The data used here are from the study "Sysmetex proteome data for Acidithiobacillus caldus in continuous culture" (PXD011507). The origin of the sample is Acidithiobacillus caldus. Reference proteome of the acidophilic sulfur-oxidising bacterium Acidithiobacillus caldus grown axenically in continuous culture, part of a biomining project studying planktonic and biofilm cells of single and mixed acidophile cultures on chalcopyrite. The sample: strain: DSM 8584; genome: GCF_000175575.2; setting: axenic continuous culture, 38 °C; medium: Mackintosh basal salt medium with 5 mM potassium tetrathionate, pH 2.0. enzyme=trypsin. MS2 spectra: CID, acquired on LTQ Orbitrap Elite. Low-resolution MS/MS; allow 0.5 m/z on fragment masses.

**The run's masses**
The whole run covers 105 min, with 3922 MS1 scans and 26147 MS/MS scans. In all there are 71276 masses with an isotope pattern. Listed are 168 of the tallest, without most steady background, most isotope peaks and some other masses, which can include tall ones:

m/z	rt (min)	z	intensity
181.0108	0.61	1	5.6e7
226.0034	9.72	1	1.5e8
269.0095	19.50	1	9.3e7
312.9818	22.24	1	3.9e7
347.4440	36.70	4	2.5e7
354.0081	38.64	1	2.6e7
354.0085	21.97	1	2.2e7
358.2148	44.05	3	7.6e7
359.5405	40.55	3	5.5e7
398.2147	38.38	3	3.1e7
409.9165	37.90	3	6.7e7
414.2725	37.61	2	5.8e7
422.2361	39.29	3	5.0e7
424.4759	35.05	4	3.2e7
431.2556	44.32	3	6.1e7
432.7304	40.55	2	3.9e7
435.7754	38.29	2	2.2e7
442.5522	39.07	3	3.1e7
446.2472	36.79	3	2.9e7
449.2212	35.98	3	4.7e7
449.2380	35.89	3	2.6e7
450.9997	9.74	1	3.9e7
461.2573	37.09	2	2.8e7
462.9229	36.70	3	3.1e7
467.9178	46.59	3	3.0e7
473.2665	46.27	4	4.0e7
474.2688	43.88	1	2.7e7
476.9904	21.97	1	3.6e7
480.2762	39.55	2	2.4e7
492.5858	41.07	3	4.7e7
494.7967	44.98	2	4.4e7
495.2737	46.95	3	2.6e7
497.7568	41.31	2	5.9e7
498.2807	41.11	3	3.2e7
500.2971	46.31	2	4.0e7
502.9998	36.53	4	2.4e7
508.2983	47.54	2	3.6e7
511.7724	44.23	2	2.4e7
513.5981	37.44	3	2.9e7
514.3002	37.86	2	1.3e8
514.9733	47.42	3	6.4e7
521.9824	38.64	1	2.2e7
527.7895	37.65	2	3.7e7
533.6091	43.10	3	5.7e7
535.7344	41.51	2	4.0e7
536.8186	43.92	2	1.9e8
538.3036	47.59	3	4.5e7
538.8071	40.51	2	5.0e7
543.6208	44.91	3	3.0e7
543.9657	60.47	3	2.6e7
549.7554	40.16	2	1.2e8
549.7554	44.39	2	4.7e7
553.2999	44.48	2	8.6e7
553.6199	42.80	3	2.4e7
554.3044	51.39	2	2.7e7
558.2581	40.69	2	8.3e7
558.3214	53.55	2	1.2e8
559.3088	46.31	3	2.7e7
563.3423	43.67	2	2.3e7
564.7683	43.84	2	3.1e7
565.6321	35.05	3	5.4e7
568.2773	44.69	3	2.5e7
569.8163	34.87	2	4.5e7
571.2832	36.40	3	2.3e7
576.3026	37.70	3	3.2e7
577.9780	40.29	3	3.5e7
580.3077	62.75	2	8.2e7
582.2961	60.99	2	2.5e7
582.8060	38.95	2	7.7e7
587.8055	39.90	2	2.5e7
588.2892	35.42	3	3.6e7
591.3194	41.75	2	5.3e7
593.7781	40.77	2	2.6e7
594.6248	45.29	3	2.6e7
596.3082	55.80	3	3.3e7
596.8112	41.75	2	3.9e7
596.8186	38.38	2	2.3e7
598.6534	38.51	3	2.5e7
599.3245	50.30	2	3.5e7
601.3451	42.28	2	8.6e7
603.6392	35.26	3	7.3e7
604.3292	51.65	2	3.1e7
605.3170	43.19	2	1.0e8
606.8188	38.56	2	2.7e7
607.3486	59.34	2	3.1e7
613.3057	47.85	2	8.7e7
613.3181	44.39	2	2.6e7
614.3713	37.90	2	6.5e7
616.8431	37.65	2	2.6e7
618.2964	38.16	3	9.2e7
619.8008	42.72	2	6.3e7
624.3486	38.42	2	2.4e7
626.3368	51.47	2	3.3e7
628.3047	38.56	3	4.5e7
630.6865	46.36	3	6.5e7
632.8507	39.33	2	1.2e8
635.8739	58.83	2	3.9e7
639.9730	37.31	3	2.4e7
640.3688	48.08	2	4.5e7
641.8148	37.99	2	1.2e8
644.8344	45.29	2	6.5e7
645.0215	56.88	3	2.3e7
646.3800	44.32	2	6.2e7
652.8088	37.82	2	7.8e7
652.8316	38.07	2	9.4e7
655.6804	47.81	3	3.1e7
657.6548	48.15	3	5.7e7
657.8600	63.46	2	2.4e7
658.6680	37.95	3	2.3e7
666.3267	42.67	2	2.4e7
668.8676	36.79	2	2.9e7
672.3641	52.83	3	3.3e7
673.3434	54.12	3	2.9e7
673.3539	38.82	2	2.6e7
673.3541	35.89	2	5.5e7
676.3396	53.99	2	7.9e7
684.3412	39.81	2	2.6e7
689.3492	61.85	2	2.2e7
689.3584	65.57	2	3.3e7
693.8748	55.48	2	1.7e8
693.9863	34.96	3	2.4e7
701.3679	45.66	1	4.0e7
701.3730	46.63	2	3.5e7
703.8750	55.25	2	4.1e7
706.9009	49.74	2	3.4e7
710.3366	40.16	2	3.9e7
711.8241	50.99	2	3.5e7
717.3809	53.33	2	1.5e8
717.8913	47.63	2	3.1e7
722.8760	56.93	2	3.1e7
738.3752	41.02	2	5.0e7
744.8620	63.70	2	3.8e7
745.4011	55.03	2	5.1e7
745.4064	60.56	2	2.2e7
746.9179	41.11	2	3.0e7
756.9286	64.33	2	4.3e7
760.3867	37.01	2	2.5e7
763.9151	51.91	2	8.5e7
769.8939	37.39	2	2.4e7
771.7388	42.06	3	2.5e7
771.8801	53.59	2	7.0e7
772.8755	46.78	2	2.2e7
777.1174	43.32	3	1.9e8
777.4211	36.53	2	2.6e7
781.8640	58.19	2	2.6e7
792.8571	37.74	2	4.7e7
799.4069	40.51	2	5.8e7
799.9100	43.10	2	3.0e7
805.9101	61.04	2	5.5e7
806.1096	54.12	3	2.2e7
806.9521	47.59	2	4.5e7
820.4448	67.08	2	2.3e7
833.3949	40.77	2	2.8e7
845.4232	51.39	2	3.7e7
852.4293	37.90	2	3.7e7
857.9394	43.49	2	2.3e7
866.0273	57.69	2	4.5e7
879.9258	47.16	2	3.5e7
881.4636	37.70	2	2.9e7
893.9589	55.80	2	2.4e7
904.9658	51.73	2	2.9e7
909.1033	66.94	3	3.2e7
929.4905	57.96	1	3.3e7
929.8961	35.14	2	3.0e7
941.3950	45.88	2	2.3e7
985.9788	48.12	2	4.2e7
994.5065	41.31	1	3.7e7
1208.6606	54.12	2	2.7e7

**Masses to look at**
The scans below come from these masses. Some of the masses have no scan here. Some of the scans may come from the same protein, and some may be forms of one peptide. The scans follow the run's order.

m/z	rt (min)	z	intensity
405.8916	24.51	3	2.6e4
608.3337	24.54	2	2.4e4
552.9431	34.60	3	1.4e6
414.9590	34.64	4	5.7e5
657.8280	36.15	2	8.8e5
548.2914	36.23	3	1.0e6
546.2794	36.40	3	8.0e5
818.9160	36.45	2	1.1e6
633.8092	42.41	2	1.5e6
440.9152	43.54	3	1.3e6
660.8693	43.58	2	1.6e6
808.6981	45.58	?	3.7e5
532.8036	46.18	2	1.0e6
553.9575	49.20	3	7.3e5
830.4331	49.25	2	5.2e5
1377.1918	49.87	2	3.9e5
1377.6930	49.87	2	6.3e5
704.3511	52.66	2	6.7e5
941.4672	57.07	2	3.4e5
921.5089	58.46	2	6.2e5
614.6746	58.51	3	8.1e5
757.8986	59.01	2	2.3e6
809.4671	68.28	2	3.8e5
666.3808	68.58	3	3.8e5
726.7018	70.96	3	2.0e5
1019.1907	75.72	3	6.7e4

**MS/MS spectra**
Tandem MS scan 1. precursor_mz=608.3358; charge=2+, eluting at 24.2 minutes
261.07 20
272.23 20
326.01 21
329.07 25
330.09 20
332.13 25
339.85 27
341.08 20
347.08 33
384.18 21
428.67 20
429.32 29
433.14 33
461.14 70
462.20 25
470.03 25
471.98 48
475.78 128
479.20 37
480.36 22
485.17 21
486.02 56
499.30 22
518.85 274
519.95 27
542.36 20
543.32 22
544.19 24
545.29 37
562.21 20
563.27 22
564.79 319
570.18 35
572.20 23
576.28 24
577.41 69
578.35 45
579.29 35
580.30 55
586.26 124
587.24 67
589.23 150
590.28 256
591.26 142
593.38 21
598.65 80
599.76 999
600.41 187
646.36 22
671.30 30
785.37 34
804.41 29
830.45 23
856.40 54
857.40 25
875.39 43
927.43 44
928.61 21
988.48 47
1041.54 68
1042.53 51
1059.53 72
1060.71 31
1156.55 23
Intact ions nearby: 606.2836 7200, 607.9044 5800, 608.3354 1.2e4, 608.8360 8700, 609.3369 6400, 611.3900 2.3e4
Proposed peptide: RALASATGGAANR
Est. probability: 99%
Not ruled out: n/a
Protein: Pyruvate dehydrogenase (BAE27_12445, A0A1E7YKI3)
Marked peaks: 499.30 b5 | 545.29 y6 | 599.76 precursor-H2O(2+) | 646.36 y7 | 671.30 b7 | 785.37 b9 | 804.41 y9 | 856.40 b10 | 875.39 y10 | 927.43 b11 | 928.61 b11+i | 988.48 y11 | 1059.53 y12 | 1060.71 y12+i

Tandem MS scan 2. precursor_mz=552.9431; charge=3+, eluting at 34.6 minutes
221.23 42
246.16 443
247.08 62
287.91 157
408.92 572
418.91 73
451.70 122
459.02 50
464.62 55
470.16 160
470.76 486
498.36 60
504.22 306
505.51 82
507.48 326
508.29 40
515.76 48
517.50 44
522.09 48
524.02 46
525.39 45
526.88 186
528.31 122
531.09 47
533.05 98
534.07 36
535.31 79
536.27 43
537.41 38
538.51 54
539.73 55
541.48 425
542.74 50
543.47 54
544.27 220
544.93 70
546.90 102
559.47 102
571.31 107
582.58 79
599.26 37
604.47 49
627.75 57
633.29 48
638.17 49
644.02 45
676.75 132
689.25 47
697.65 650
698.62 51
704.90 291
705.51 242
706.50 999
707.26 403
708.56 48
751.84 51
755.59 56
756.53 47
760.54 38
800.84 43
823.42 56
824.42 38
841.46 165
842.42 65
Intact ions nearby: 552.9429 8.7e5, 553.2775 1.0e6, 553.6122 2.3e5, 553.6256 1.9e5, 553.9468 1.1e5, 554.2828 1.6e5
Proposed peptide: FTGPHSVDIEGRDAR
Est. probability: 99%
Not ruled out: n/a
Protein: Pyruvate dehydrogenase (BAE27_12445, A0A1E7YKI3)
Marked peaks: 246.16 y2 | 287.91 y5(2+) | 408.92 y7(2+) | 504.22 y14(3+) | 515.76 y9(2+) | 546.90 precursor-H2O(3+) | 559.47 y10(2+) | 676.75 y12(2+) | 704.90 y13(2+) | 706.50 b13(2+) | 841.46 b8 | 842.42 b8+i

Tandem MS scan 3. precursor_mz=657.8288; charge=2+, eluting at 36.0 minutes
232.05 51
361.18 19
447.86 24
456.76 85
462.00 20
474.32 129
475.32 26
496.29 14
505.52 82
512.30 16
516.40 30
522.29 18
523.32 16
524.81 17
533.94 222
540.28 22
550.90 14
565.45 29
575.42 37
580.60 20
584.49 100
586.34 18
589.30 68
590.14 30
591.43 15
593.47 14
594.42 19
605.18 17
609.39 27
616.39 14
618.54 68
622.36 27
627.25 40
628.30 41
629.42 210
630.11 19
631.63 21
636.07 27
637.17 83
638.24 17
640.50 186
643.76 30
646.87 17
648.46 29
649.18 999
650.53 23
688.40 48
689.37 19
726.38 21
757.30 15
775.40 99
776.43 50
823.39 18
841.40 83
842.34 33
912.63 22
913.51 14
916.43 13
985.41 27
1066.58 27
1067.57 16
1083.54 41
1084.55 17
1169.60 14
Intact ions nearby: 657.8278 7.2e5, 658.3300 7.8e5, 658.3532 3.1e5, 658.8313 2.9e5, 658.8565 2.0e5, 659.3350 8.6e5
Compared with scan 2, this peptide measures about 342.16 Da lighter. Recurring here: scan 2's b8. Moved by the same mass, divided by the ion's charge: scan 2's y12(2+) to 505.52 (y9(2+) here), y13(2+) to 533.94 (y10(2+) here).
Proposed peptide: FTGPHSVDIEGR
Est. probability: 99%
Not ruled out: n/a
Protein: Pyruvate dehydrogenase (BAE27_12445, A0A1E7YKI3)
Marked peaks: 232.05 y2 | 361.18 y3 | 456.76 y8(2+) | 474.32 y4 | 475.32 y4+i | 505.52 y9(2+) | 533.94 y10(2+) | 540.28 b5 | 584.49 y11(2+) | 589.30 y5 | 590.14 y5+i | 609.39 b6-H2O | 627.25 b6 | 649.18 precursor-H2O(2+) | 688.40 y6 | 689.37 y6+i | 726.38 b7 | 775.40 y7 | 776.43 y7+i | 841.40 b8 | 842.34 b8+i | 1066.58 y10 | 1067.57 y10+i | 1083.54 b10 | 1084.55 b10+i

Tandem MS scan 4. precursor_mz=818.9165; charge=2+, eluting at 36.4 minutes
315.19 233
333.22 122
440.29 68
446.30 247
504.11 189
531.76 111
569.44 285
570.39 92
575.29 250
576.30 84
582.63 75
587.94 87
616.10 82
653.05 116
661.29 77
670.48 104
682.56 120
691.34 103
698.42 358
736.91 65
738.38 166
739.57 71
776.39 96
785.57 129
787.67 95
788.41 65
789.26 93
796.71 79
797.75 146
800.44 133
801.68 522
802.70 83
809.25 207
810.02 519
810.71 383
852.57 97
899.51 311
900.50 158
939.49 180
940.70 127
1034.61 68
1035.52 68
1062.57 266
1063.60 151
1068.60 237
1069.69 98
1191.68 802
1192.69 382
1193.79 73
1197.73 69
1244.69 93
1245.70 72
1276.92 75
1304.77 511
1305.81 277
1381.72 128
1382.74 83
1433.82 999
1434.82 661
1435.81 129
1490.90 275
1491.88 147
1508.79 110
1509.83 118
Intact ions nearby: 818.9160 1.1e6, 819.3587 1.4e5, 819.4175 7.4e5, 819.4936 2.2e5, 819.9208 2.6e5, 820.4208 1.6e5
Proposed peptide: VRALEESNYELEGK
Est. probability: 99%
Not ruled out: n/a
Protein: Keratin, type I cytoskeletal 10 (KRT10, P13645, Homo sapiens) (or a close relative), a common contaminant
Marked peaks: 315.19 y3-H2O | 333.22 y3 | 440.29 b4 | 446.30 y4 | 569.44 b5 | 570.39 b5+i | 575.29 y5 | 576.30 y5+i | 653.05 b11(2+) | 670.48 a6 | 682.56 y12-H2O(2+) | 691.34 y12(2+) | 698.42 b6 | 736.91 b13-H2O(2+) | 738.38 y6 | 739.57 y6+i | 785.57 b7 | 810.02 precursor-H2O(2+) | 852.57 y7 | 899.51 b8 | 900.50 b8+i | 939.49 y8 | 1034.61 a9 | 1062.57 b9 | 1063.60 b9+i | 1068.60 y9 | 1069.69 y9+i | 1191.68 b10 | 1192.69 b10+i | 1197.73 y10 | 1304.77 b11 | 1305.81 b11+i | 1381.72 y12 | 1382.74 y12+i | 1433.82 b12 | 1434.82 b12+i | 1490.90 b13 | 1491.88 b13+i

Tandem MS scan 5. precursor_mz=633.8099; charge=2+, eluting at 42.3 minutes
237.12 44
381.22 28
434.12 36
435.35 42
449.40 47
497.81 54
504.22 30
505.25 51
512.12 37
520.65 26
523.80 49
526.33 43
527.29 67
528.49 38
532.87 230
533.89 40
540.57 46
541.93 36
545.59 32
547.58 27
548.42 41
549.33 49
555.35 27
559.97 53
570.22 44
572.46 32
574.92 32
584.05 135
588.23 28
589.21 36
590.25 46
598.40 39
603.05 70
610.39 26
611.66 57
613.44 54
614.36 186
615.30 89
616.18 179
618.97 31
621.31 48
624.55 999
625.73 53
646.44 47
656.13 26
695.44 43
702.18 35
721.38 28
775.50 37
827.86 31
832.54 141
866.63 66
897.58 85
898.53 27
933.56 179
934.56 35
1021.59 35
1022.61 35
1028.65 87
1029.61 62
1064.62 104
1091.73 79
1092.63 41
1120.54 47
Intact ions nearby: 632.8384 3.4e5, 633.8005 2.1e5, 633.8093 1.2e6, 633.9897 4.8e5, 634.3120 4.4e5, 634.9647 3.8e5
Proposed peptide: AMMTGETDGLIK
Est. probability: 99%
Not ruled out: n/a
Protein: Pyruvate dehydrogenase (BAE27_12445, A0A1E7YKI3)
Marked peaks: 435.35 b4 | 527.29 y5-H2O | 532.87 y10(2+) | 545.59 y5 | 621.31 b6 | 624.55 precursor-H2O(2+) | 646.44 y6 | 775.50 y7 | 832.54 y8 | 933.56 y9 | 934.56 y9+i | 1064.62 y10 | 1120.54 b11

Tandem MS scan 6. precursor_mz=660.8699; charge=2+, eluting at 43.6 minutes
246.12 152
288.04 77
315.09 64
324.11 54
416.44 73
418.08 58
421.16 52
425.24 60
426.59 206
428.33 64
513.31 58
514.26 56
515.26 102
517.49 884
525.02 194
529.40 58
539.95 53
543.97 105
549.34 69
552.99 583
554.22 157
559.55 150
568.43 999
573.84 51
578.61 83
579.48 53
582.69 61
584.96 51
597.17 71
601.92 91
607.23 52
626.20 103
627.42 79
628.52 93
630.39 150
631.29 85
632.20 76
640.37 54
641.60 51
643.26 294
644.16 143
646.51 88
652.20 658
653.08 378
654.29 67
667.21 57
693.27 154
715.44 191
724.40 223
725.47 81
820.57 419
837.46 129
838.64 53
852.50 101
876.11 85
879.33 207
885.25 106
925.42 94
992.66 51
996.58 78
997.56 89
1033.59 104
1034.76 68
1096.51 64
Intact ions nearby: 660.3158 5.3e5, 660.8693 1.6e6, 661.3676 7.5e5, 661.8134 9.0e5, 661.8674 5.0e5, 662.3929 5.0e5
Proposed peptide: SEAPVLAVEHLR
Est. probability: 99%
Not ruled out: n/a
Protein: Lipoprotein ABC transporter ATP-binding protein (BAE27_04195, A0A1E7YPA6)
Marked peaks: 425.24 y3 | 517.49 y9(2+) or b10(2+) | 543.97 y10-H2O(2+) | 552.99 y10(2+) | 597.17 b6 | 640.37 a7 | 652.20 precursor-H2O(2+) | 724.40 y6 | 725.47 y6+i | 837.46 y7 | 838.64 y7+i | 1033.59 y9 | 1034.76 y9+i

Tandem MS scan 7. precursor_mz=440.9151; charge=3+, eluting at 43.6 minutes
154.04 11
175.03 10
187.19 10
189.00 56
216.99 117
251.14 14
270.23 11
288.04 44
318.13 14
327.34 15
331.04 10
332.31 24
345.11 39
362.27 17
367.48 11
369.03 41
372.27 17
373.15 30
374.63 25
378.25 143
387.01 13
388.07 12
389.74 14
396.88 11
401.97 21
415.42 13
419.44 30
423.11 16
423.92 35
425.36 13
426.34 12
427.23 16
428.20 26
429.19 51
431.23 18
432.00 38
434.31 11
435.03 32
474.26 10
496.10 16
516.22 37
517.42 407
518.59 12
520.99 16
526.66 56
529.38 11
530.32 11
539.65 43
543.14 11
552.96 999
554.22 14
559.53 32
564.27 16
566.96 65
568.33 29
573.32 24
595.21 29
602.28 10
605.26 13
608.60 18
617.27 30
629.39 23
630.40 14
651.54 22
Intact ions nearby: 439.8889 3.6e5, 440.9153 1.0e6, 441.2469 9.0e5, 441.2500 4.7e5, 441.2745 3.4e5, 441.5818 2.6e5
Proposed peptide: SEAPVLAVEHLR
Est. probability: 99%
Not ruled out: n/a
Protein: Lipoprotein ABC transporter ATP-binding protein (BAE27_04195, A0A1E7YPA6)
Marked peaks: 189.00 a2 | 216.99 b2 | 517.42 y9(2+) or b10(2+) | 552.96 y10(2+) | 617.27 y11(2+)

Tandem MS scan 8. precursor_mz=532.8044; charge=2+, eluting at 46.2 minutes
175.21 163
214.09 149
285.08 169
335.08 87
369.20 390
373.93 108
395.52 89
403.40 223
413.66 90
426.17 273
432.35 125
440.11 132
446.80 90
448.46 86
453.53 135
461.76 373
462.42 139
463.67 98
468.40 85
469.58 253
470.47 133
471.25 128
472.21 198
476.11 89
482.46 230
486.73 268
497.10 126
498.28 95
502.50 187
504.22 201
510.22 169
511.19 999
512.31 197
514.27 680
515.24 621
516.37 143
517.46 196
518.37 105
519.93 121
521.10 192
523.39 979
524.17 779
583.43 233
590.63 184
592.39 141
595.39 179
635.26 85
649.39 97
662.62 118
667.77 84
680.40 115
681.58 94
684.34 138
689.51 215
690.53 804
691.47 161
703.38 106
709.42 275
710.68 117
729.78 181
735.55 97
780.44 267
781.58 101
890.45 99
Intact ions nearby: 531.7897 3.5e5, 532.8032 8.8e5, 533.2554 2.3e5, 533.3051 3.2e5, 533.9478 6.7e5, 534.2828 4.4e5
Proposed peptide: [+43.0058]-VAAANLLGHR
Est. probability: 85%
Not ruled out: n/a
Protein: Pyruvate dehydrogenase (BAE27_12445, A0A1E7YKI3)
Marked peaks: 175.21 y1 | 214.09 b2 | 285.08 b3 | 369.20 y3 | 461.76 y9(2+) | 523.39 precursor-H2O(2+) | 595.39 y5 | 709.42 y6 | 780.44 y7 | 781.58 y7+i | 890.45 b9

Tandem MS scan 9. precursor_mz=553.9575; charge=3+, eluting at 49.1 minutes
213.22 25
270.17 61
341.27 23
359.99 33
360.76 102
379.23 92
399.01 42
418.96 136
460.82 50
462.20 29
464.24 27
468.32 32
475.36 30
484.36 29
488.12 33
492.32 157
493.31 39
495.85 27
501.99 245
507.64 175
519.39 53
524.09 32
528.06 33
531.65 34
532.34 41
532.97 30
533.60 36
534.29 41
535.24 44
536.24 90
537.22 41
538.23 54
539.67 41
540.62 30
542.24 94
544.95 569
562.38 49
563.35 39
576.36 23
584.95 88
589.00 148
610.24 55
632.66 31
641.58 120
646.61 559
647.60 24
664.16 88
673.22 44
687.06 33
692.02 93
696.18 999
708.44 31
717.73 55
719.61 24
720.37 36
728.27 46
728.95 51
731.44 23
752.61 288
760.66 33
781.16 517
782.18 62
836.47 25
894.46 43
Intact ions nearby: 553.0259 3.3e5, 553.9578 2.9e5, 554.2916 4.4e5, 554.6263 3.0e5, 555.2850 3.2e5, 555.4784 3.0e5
Proposed peptide: VGIVDYGMGNLHSVAK
Est. probability: 90%
Not ruled out: n/a
Protein: Imidazole glycerol phosphate synthase subunit HisH (hisH, A0A1E7YS45)
Marked peaks: 270.17 b3 | 484.36 b5 | 501.99 y14(3+) | 507.64 y10(2+) | 589.00 y11(2+) | 646.61 y12(2+) | 696.18 y13(2+) | 752.61 y14(2+) | 781.16 y15(2+)

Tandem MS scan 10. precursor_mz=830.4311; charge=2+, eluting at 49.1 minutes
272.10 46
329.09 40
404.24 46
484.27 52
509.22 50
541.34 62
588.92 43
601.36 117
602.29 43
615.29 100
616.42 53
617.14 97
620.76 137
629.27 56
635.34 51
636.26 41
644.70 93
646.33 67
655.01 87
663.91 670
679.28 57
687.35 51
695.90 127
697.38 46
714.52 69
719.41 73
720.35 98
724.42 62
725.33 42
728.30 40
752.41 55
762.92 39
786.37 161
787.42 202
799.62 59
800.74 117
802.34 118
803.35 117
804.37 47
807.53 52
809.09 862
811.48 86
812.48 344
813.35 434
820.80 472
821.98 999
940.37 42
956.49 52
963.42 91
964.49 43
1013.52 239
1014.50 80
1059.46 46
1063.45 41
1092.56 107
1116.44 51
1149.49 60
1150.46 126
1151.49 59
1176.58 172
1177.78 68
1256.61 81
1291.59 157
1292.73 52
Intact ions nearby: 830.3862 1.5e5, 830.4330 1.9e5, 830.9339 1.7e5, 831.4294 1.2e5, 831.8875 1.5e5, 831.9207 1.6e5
The same neutral mass as scan 9, in a different charge state and at about the same time. Shared peaks include that scan's b5, y11(2+), y12(2+), y13(2+) and y14(2+).
Proposed peptide: VGIVDYGMGNLHSVAK
Est. probability: 99%
Not ruled out: n/a
Protein: Imidazole glycerol phosphate synthase subunit HisH (hisH, A0A1E7YS45)
Marked peaks: 404.24 y4 | 484.27 b5 | 541.34 y5 | 588.92 y11(2+) | 629.27 b6-H2O | 646.33 y12(2+) | 695.90 y13(2+) | 752.41 y14(2+) | 956.49 y9 | 1013.52 y10 | 1014.50 y10+i | 1176.58 y11 | 1177.78 y11+i | 1256.61 b12 | 1291.59 y12 | 1292.73 y12+i

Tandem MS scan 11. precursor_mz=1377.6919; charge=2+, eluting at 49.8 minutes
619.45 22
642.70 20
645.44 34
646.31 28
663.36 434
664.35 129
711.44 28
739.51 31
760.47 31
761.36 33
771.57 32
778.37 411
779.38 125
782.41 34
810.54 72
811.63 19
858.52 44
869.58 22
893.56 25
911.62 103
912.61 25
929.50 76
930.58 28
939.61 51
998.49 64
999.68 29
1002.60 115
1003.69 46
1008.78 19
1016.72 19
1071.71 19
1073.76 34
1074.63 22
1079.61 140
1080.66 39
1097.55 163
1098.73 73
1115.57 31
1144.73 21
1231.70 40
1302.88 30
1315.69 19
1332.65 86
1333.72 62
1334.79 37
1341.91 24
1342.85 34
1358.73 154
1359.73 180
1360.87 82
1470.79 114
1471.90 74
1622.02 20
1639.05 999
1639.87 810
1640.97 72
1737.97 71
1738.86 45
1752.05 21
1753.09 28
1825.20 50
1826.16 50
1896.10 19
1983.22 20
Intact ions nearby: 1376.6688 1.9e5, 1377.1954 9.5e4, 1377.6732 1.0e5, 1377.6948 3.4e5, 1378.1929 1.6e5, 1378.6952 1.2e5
Proposed peptide: AAVEAEAESASVPAPAASAAPAENAYPIK picked at isotope +1
Est. probability: 90%
Not ruled out: n/a
Protein: Pyruvate dehydrogenase (BAE27_12445, A0A1E7YKI3)
Marked peaks: 858.52 b9 | 869.58 y18(2+) | 911.62 b10-H2O | 912.61 b10-H2O+i | 929.50 b10 | 930.58 b10+i | 998.49 b11-H2O | 999.68 b11-H2O+i | 1002.60 y9 | 1003.69 y9+i | 1073.76 y10 | 1074.63 y10+i | 1097.55 b12-H2O | 1098.73 b12-H2O+i | 1115.57 b12 | 1144.73 y11 | 1231.70 y12 | 1302.88 y13 | 1332.65 y28-H2O(2+) | 1341.91 y28(2+) | 1470.79 y15 | 1471.90 y15+i | 1639.05 y17 | 1639.87 y17+i | 1737.97 y18 | 1738.86 y18+i | 1752.05 b20 | 1753.09 b20+i

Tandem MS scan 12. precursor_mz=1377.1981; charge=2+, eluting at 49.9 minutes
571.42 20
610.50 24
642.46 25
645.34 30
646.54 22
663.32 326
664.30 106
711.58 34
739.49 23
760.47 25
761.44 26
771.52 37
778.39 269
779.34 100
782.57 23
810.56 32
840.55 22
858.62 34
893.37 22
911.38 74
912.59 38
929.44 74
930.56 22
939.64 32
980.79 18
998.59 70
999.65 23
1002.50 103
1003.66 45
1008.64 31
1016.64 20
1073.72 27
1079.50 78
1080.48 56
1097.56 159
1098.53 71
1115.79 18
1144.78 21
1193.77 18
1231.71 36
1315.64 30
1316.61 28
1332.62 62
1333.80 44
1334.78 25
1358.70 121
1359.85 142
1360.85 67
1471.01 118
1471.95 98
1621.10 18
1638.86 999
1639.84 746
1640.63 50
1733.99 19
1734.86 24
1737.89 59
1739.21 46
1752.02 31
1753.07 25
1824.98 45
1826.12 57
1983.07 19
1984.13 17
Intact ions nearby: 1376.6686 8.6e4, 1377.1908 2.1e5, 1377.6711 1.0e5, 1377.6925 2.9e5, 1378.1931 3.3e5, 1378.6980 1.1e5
Proposed peptide: AAVEAEAESASVPAPAASAAPAENAYPIK
Est. probability: 90%
Not ruled out: n/a
Protein: Pyruvate dehydrogenase (BAE27_12445, A0A1E7YKI3)
Marked peaks: 571.42 b6 | 642.46 b7 | 911.38 b10-H2O | 929.44 b10 | 930.56 b10+i | 998.59 b11-H2O | 999.65 b11-H2O+i | 1002.50 y9 | 1003.66 y9+i | 1073.72 y10 | 1097.56 b12-H2O | 1231.71 y12 | 1471.01 y15 | 1471.95 y15+i | 1638.86 y17 | 1639.84 y17+i | 1734.86 b20-NH3 | 1737.89 y18 | 1824.98 y19 | 1826.12 y19+i | 1983.07 y21 | 1984.13 y21+i

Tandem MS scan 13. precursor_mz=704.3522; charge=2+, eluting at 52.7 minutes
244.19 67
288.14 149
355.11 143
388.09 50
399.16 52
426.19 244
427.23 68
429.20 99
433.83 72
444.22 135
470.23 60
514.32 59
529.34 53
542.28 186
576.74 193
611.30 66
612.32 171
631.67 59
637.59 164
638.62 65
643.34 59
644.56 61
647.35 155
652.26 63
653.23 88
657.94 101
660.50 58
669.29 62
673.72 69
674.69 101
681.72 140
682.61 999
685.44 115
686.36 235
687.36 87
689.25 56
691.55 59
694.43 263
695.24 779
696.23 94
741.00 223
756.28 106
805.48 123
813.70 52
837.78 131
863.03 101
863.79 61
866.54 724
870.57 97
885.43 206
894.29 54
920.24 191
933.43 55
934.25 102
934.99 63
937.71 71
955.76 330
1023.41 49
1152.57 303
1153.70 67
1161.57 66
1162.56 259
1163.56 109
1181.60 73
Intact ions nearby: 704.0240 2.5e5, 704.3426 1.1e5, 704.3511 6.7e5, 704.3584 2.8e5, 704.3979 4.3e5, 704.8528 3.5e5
Proposed peptide: PSAPAVESFAEFR
Est. probability: 90%
Not ruled out: n/a
Protein: Geranyl transferase (BAE27_10135, A0A1E7Z0D9)
Marked peaks: 576.74 y10(2+) | 612.32 y11(2+) | 669.29 y5 | 695.24 precursor-H2O(2+) | 756.28 y6 | 885.43 y7 | 1152.57 y10 | 1153.70 y10+i

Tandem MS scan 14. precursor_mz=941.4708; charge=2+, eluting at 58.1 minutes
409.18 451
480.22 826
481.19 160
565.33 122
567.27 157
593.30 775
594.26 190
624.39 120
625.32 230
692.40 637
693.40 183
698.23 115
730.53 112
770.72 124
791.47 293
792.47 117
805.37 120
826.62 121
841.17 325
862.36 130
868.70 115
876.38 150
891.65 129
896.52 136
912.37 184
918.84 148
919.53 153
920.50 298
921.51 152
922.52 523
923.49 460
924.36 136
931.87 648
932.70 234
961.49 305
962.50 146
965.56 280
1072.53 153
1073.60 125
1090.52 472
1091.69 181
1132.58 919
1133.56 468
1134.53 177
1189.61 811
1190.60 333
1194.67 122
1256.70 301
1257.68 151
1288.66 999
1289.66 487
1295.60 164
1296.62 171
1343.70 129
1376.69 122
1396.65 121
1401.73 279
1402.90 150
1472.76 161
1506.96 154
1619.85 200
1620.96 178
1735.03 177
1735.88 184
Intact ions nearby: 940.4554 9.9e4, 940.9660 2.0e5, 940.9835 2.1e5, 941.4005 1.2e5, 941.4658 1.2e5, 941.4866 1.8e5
Proposed peptide: VTMQN[+0.9840]LNDRLASYLDK
Est. probability: 30%
Not ruled out: VTMQ[+0.9840]NLNDRLASYLDK [20%]; VTMQNLNDRLASYLDK picked at isotope +1 [20%]
Protein: Keratin, type I cytoskeletal 10 (KRT10, P13645, Homo sapiens) (or a close relative), a common contaminant, if the peptide is right
Marked peaks (best match): 625.32 y5 | 791.47 y7-H2O | 792.47 y7-H2O+i | 868.70 b15(2+) | 965.56 y8 | 1194.67 y10

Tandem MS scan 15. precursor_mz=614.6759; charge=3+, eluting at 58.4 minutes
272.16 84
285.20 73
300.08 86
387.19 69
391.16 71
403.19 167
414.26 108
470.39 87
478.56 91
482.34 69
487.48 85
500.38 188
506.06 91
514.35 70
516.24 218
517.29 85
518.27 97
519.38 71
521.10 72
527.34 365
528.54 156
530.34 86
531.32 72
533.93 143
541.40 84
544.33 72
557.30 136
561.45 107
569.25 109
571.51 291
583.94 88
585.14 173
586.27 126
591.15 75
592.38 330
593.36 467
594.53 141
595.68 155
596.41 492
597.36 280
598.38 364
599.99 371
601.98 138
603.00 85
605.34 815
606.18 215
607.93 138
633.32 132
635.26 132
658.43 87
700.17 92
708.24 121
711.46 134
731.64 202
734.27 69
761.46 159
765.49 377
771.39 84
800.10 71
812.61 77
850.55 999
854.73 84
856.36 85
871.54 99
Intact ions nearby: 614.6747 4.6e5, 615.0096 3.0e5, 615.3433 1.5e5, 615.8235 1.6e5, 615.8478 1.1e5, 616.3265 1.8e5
Proposed peptide: AAGLDVVEVKVPMSIDAK
Est. probability: 90%
Not ruled out: n/a
Protein: Pyruvate dehydrogenase (BAE27_12445, A0A1E7YKI3)
Marked peaks: 285.20 a4 | 516.24 y5-NH3 | 517.29 y5-NH3+i | 527.34 b6 | 541.40 b11(2+) | 544.33 y10(2+) | 591.15 y17(3+) | 658.43 y12(2+) | 708.24 y13(2+) | 761.46 y7 | 765.49 y14(2+) | 850.55 y16(2+)

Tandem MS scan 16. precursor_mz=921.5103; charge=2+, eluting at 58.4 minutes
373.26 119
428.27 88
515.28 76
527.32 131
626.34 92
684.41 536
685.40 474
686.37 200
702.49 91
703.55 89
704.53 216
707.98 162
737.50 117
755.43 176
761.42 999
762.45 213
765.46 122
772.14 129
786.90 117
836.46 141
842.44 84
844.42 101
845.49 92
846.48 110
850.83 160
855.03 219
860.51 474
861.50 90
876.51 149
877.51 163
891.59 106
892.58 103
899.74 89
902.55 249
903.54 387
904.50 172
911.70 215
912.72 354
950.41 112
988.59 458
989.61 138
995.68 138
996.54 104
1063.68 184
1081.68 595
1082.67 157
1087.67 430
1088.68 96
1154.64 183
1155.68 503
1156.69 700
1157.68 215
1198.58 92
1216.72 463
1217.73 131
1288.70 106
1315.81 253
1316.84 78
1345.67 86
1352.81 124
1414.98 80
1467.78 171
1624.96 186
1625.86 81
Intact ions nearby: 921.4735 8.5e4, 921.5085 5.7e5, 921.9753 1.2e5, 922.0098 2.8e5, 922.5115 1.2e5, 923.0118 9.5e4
The same neutral mass as scan 15, in a different charge state and at about the same time. The peaks in common include scan 15's b6, y7, y13(2+) and y14(2+).
Proposed peptide: AAGLDVVEVKVPMSIDAK
Est. probability: 99%
Not ruled out: n/a
Protein: Pyruvate dehydrogenase (BAE27_12445, A0A1E7YKI3)
Marked peaks: 428.27 b5 | 515.28 y5-H2O | 527.32 b6 | 626.34 b7 | 707.98 y13(2+) | 737.50 b8-H2O | 755.43 b8 | 761.42 y7 | 762.45 y7+i | 765.46 y14(2+) | 836.46 b9-H2O | 860.51 y8 | 861.50 y8+i | 912.72 precursor-H2O(2+) | 988.59 y9 | 989.61 y9+i | 1063.68 b11-H2O | 1081.68 b11 | 1082.67 b11+i | 1087.67 y10 | 1088.68 y10+i | 1216.72 y11 | 1217.73 y11+i | 1315.81 y12 | 1316.84 y12+i | 1414.98 y13 | 1624.96 b16 | 1625.86 b16+i

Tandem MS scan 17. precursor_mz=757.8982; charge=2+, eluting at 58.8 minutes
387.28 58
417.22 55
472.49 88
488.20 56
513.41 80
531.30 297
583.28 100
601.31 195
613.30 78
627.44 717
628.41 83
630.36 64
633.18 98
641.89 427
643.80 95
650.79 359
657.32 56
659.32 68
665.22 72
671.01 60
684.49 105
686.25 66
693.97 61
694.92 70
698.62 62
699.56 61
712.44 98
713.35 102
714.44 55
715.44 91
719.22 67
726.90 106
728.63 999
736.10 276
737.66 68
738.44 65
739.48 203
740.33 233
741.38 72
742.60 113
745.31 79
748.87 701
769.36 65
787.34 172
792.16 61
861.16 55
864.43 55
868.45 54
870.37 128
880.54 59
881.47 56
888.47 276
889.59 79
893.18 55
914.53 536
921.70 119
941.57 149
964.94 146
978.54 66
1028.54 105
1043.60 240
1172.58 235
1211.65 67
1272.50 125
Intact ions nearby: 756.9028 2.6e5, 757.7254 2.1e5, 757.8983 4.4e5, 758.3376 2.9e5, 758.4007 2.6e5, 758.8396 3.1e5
Proposed peptide: TLQEEWTPLLER
Est. probability: 99%
Not ruled out: n/a
Protein: Pyruvate dehydrogenase (BAE27_12445, A0A1E7YKI3)
Marked peaks: 417.22 y3 | 583.28 b5-H2O | 601.31 b5 | 627.44 y5 | 628.41 y5+i | 641.89 y10-H2O(2+) | 650.79 y10(2+) | 728.63 y6 | 748.87 precursor-H2O(2+) | 769.36 b6-H2O | 787.34 b6 | 870.37 b7-H2O | 888.47 b7 | 889.59 b7+i | 914.53 y7 | 1043.60 y8 | 1172.58 y9 | 1211.65 b10

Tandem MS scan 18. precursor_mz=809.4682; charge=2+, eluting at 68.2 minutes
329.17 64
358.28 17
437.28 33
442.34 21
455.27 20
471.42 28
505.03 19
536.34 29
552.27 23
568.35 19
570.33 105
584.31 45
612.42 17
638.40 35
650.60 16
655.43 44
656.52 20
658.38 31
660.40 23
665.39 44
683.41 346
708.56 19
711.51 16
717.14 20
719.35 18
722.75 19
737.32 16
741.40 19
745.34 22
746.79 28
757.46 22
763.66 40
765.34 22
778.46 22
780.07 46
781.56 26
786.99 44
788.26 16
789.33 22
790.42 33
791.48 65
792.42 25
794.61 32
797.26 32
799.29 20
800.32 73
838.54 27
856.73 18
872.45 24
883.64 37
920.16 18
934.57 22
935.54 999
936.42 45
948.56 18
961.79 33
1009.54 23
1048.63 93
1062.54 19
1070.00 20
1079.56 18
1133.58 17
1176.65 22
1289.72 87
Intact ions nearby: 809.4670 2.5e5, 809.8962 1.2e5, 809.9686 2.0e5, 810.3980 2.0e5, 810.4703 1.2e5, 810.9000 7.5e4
Proposed peptide: VLDELLPPADILPGR
Est. probability: 99%
Not ruled out: n/a
Protein: Geranyl transferase (BAE27_10135, A0A1E7Z0D9)
Marked peaks: 329.17 y3 | 442.34 y4 | 552.27 b5-H2O | 570.33 b5 | 655.43 a6 | 665.39 b6-H2O | 683.41 b6 | 838.54 y8 | 935.54 y9 | 936.42 y9+i | 948.56 b9 | 1048.63 y10 | 1176.65 b11 | 1289.72 b12

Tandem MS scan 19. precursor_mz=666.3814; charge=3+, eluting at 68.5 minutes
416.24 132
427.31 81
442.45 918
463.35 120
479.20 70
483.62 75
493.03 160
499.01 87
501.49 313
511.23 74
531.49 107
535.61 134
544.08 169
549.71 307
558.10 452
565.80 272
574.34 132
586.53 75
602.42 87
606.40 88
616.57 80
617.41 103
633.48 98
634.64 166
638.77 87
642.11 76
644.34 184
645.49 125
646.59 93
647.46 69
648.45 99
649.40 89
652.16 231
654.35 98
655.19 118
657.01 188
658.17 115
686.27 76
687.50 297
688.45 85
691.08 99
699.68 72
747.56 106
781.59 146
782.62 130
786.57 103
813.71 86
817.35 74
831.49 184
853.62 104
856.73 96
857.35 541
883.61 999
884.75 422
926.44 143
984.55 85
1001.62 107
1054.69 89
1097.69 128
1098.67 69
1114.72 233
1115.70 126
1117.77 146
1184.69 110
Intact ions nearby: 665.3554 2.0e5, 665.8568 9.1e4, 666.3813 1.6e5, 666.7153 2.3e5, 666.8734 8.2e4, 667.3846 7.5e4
Proposed peptide: VLPFPEEALVASDGRRLK
Est. probability: 80%
Not ruled out: n/a
Protein: Imidazole glycerol phosphate synthase subunit HisH (hisH, A0A1E7YS45), if the peptide is right
Marked peaks: 416.24 y3 | 442.45 b8(2+) | 499.01 b9(2+) | 501.49 y9(2+) | 558.10 y10(2+) | 831.49 y7 | 883.61 b8 | 884.75 b8+i | 1001.62 y9 | 1114.72 y10 | 1115.70 y10+i

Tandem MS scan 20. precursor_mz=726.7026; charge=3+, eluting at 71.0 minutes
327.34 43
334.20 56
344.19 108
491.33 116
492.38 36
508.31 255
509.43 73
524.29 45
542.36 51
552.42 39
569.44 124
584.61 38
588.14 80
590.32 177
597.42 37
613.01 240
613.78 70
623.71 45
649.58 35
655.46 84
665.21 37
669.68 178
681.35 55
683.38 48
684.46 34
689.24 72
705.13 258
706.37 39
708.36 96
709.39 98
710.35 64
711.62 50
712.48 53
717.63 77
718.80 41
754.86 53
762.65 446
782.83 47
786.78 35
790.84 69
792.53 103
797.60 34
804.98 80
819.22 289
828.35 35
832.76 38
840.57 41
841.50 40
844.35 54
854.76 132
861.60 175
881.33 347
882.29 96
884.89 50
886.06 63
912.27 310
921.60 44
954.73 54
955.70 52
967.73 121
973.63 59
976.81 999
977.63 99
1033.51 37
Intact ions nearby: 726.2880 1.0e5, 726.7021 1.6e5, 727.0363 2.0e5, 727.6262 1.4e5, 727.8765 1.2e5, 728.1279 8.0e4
Proposed peptide: LLEDALDALSPWGAEGDHLR
Est. probability: 99%
Not ruled out: n/a
Protein: Geranyl transferase (BAE27_10135, A0A1E7Z0D9)
Marked peaks: 524.29 b5-H2O | 542.36 b5 | 569.44 y10(2+) | 597.42 y5 | 613.01 y11(2+) | 655.46 b6 | 669.68 y12(2+) | 705.13 y13(2+) | 708.36 y6-H2O | 709.39 y6-NH3 | 762.65 y14(2+) | 819.22 y15(2+) | 854.76 y16(2+) | 912.27 y17(2+) | 976.81 y18(2+)

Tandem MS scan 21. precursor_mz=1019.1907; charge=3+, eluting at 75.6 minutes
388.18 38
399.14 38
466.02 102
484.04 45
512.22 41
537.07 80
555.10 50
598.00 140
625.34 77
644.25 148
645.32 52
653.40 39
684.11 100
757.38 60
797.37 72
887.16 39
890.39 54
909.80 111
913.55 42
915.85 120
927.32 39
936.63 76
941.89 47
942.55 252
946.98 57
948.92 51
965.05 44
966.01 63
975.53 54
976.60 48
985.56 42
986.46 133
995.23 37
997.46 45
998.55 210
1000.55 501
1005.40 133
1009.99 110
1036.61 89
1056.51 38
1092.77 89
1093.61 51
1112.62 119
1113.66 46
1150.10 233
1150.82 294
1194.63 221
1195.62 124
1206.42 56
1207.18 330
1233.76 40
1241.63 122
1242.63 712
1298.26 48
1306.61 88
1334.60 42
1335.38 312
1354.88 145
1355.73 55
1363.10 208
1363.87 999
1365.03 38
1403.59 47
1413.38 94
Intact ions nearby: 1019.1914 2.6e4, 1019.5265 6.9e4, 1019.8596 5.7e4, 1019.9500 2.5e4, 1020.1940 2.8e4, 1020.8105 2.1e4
Proposed peptide: [+43.0058]-GMVGGQAIDLAAVGHELAQPALEQMHLQK
Est. probability: 80%
Not ruled out: n/a
Protein: Geranyl transferase (BAE27_10135, A0A1E7Z0D9), if the peptide is right
Marked peaks: 598.00 y10(2+) | 644.25 b7 | 645.32 b7+i | 757.38 b8 | 887.16 y15(2+) | 913.55 y7 | 915.85 y16(2+) | 942.55 y27(3+) | 965.05 y17(2+) | 985.56 b10 | 1000.55 y18(2+) | 1056.51 b11 | 1092.77 y20(2+) | 1150.10 y21(2+) | 1194.63 y10 | 1195.62 y10+i | 1242.63 y23(2+) | 1306.61 y24(2+) | 1363.10 y26(2+)

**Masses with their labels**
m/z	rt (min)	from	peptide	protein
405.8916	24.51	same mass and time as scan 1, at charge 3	RALASATGGAANR	Pyruvate dehydrogenase (A0A1E7YKI3)
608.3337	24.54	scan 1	RALASATGGAANR	Pyruvate dehydrogenase (A0A1E7YKI3)
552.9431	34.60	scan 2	FTGPHSVDIEGRDAR	Pyruvate dehydrogenase (A0A1E7YKI3)
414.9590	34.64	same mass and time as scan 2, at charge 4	FTGPHSVDIEGRDAR	Pyruvate dehydrogenase (A0A1E7YKI3)
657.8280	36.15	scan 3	FTGPHSVDIEGR	Pyruvate dehydrogenase (A0A1E7YKI3)
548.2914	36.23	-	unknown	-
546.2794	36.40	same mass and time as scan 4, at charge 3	VRALEESNYELEGK	KRT10 of Homo sapiens (or a close relative), a contaminant
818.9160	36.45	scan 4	VRALEESNYELEGK	KRT10 of Homo sapiens (or a close relative), a contaminant
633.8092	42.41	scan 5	AMMTGETDGLIK	Pyruvate dehydrogenase (A0A1E7YKI3)
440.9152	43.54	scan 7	SEAPVLAVEHLR	Lipoprotein ABC transporter ATP-binding protein (A0A1E7YPA6)
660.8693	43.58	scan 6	SEAPVLAVEHLR	Lipoprotein ABC transporter ATP-binding protein (A0A1E7YPA6)
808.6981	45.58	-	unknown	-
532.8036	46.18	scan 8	[+43.0058]-VAAANLLGHR	Pyruvate dehydrogenase (A0A1E7YKI3)
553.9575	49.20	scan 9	VGIVDYGMGNLHSVAK	hisH
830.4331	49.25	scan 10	VGIVDYGMGNLHSVAK	hisH
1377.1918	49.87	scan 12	AAVEAEAESASVPAPAASAAPAENAYPIK	Pyruvate dehydrogenase (A0A1E7YKI3)
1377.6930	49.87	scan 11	AAVEAEAESASVPAPAASAAPAENAYPIK picked at isotope +1	Pyruvate dehydrogenase (A0A1E7YKI3)
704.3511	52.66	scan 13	PSAPAVESFAEFR	Geranyl transferase (A0A1E7Z0D9)
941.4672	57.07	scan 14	VTMQN[+0.9840]LNDRLASYLDK (only a guess)	KRT10 of Homo sapiens (or a close relative), a contaminant, if the peptide is right
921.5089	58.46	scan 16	AAGLDVVEVKVPMSIDAK	Pyruvate dehydrogenase (A0A1E7YKI3)
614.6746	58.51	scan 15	AAGLDVVEVKVPMSIDAK	Pyruvate dehydrogenase (A0A1E7YKI3)
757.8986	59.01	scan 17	TLQEEWTPLLER	Pyruvate dehydrogenase (A0A1E7YKI3)
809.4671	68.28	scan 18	VLDELLPPADILPGR	Geranyl transferase (A0A1E7Z0D9)
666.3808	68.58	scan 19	VLPFPEEALVASDGRRLK (uncertain)	hisH, if the peptide is right
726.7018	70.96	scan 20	LLEDALDALSPWGAEGDHLR	Geranyl transferase (A0A1E7Z0D9)
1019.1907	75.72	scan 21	[+43.0058]-GMVGGQAIDLAAVGHELAQPALEQMHLQK (uncertain)	Geranyl transferase (A0A1E7Z0D9), if the peptide is right

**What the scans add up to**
- Scans 1, 2, 3, 5, 8, 11, 12, 15, 16 and 17: 8 peptides of Pyruvate dehydrogenase (BAE27_12445, A0A1E7YKI3). These scans cover residues 106-134, 217-229, 430-441, 652-666, 868-877 and 907-936 of its 1009 residues.
- Scans 13, 18 and 20: 3 peptides of Geranyl transferase (BAE27_10135, A0A1E7Z0D9). These scans cover residues 2-14, 24-38 and 274-293 of its 304 residues. Scan 21 may belong here too.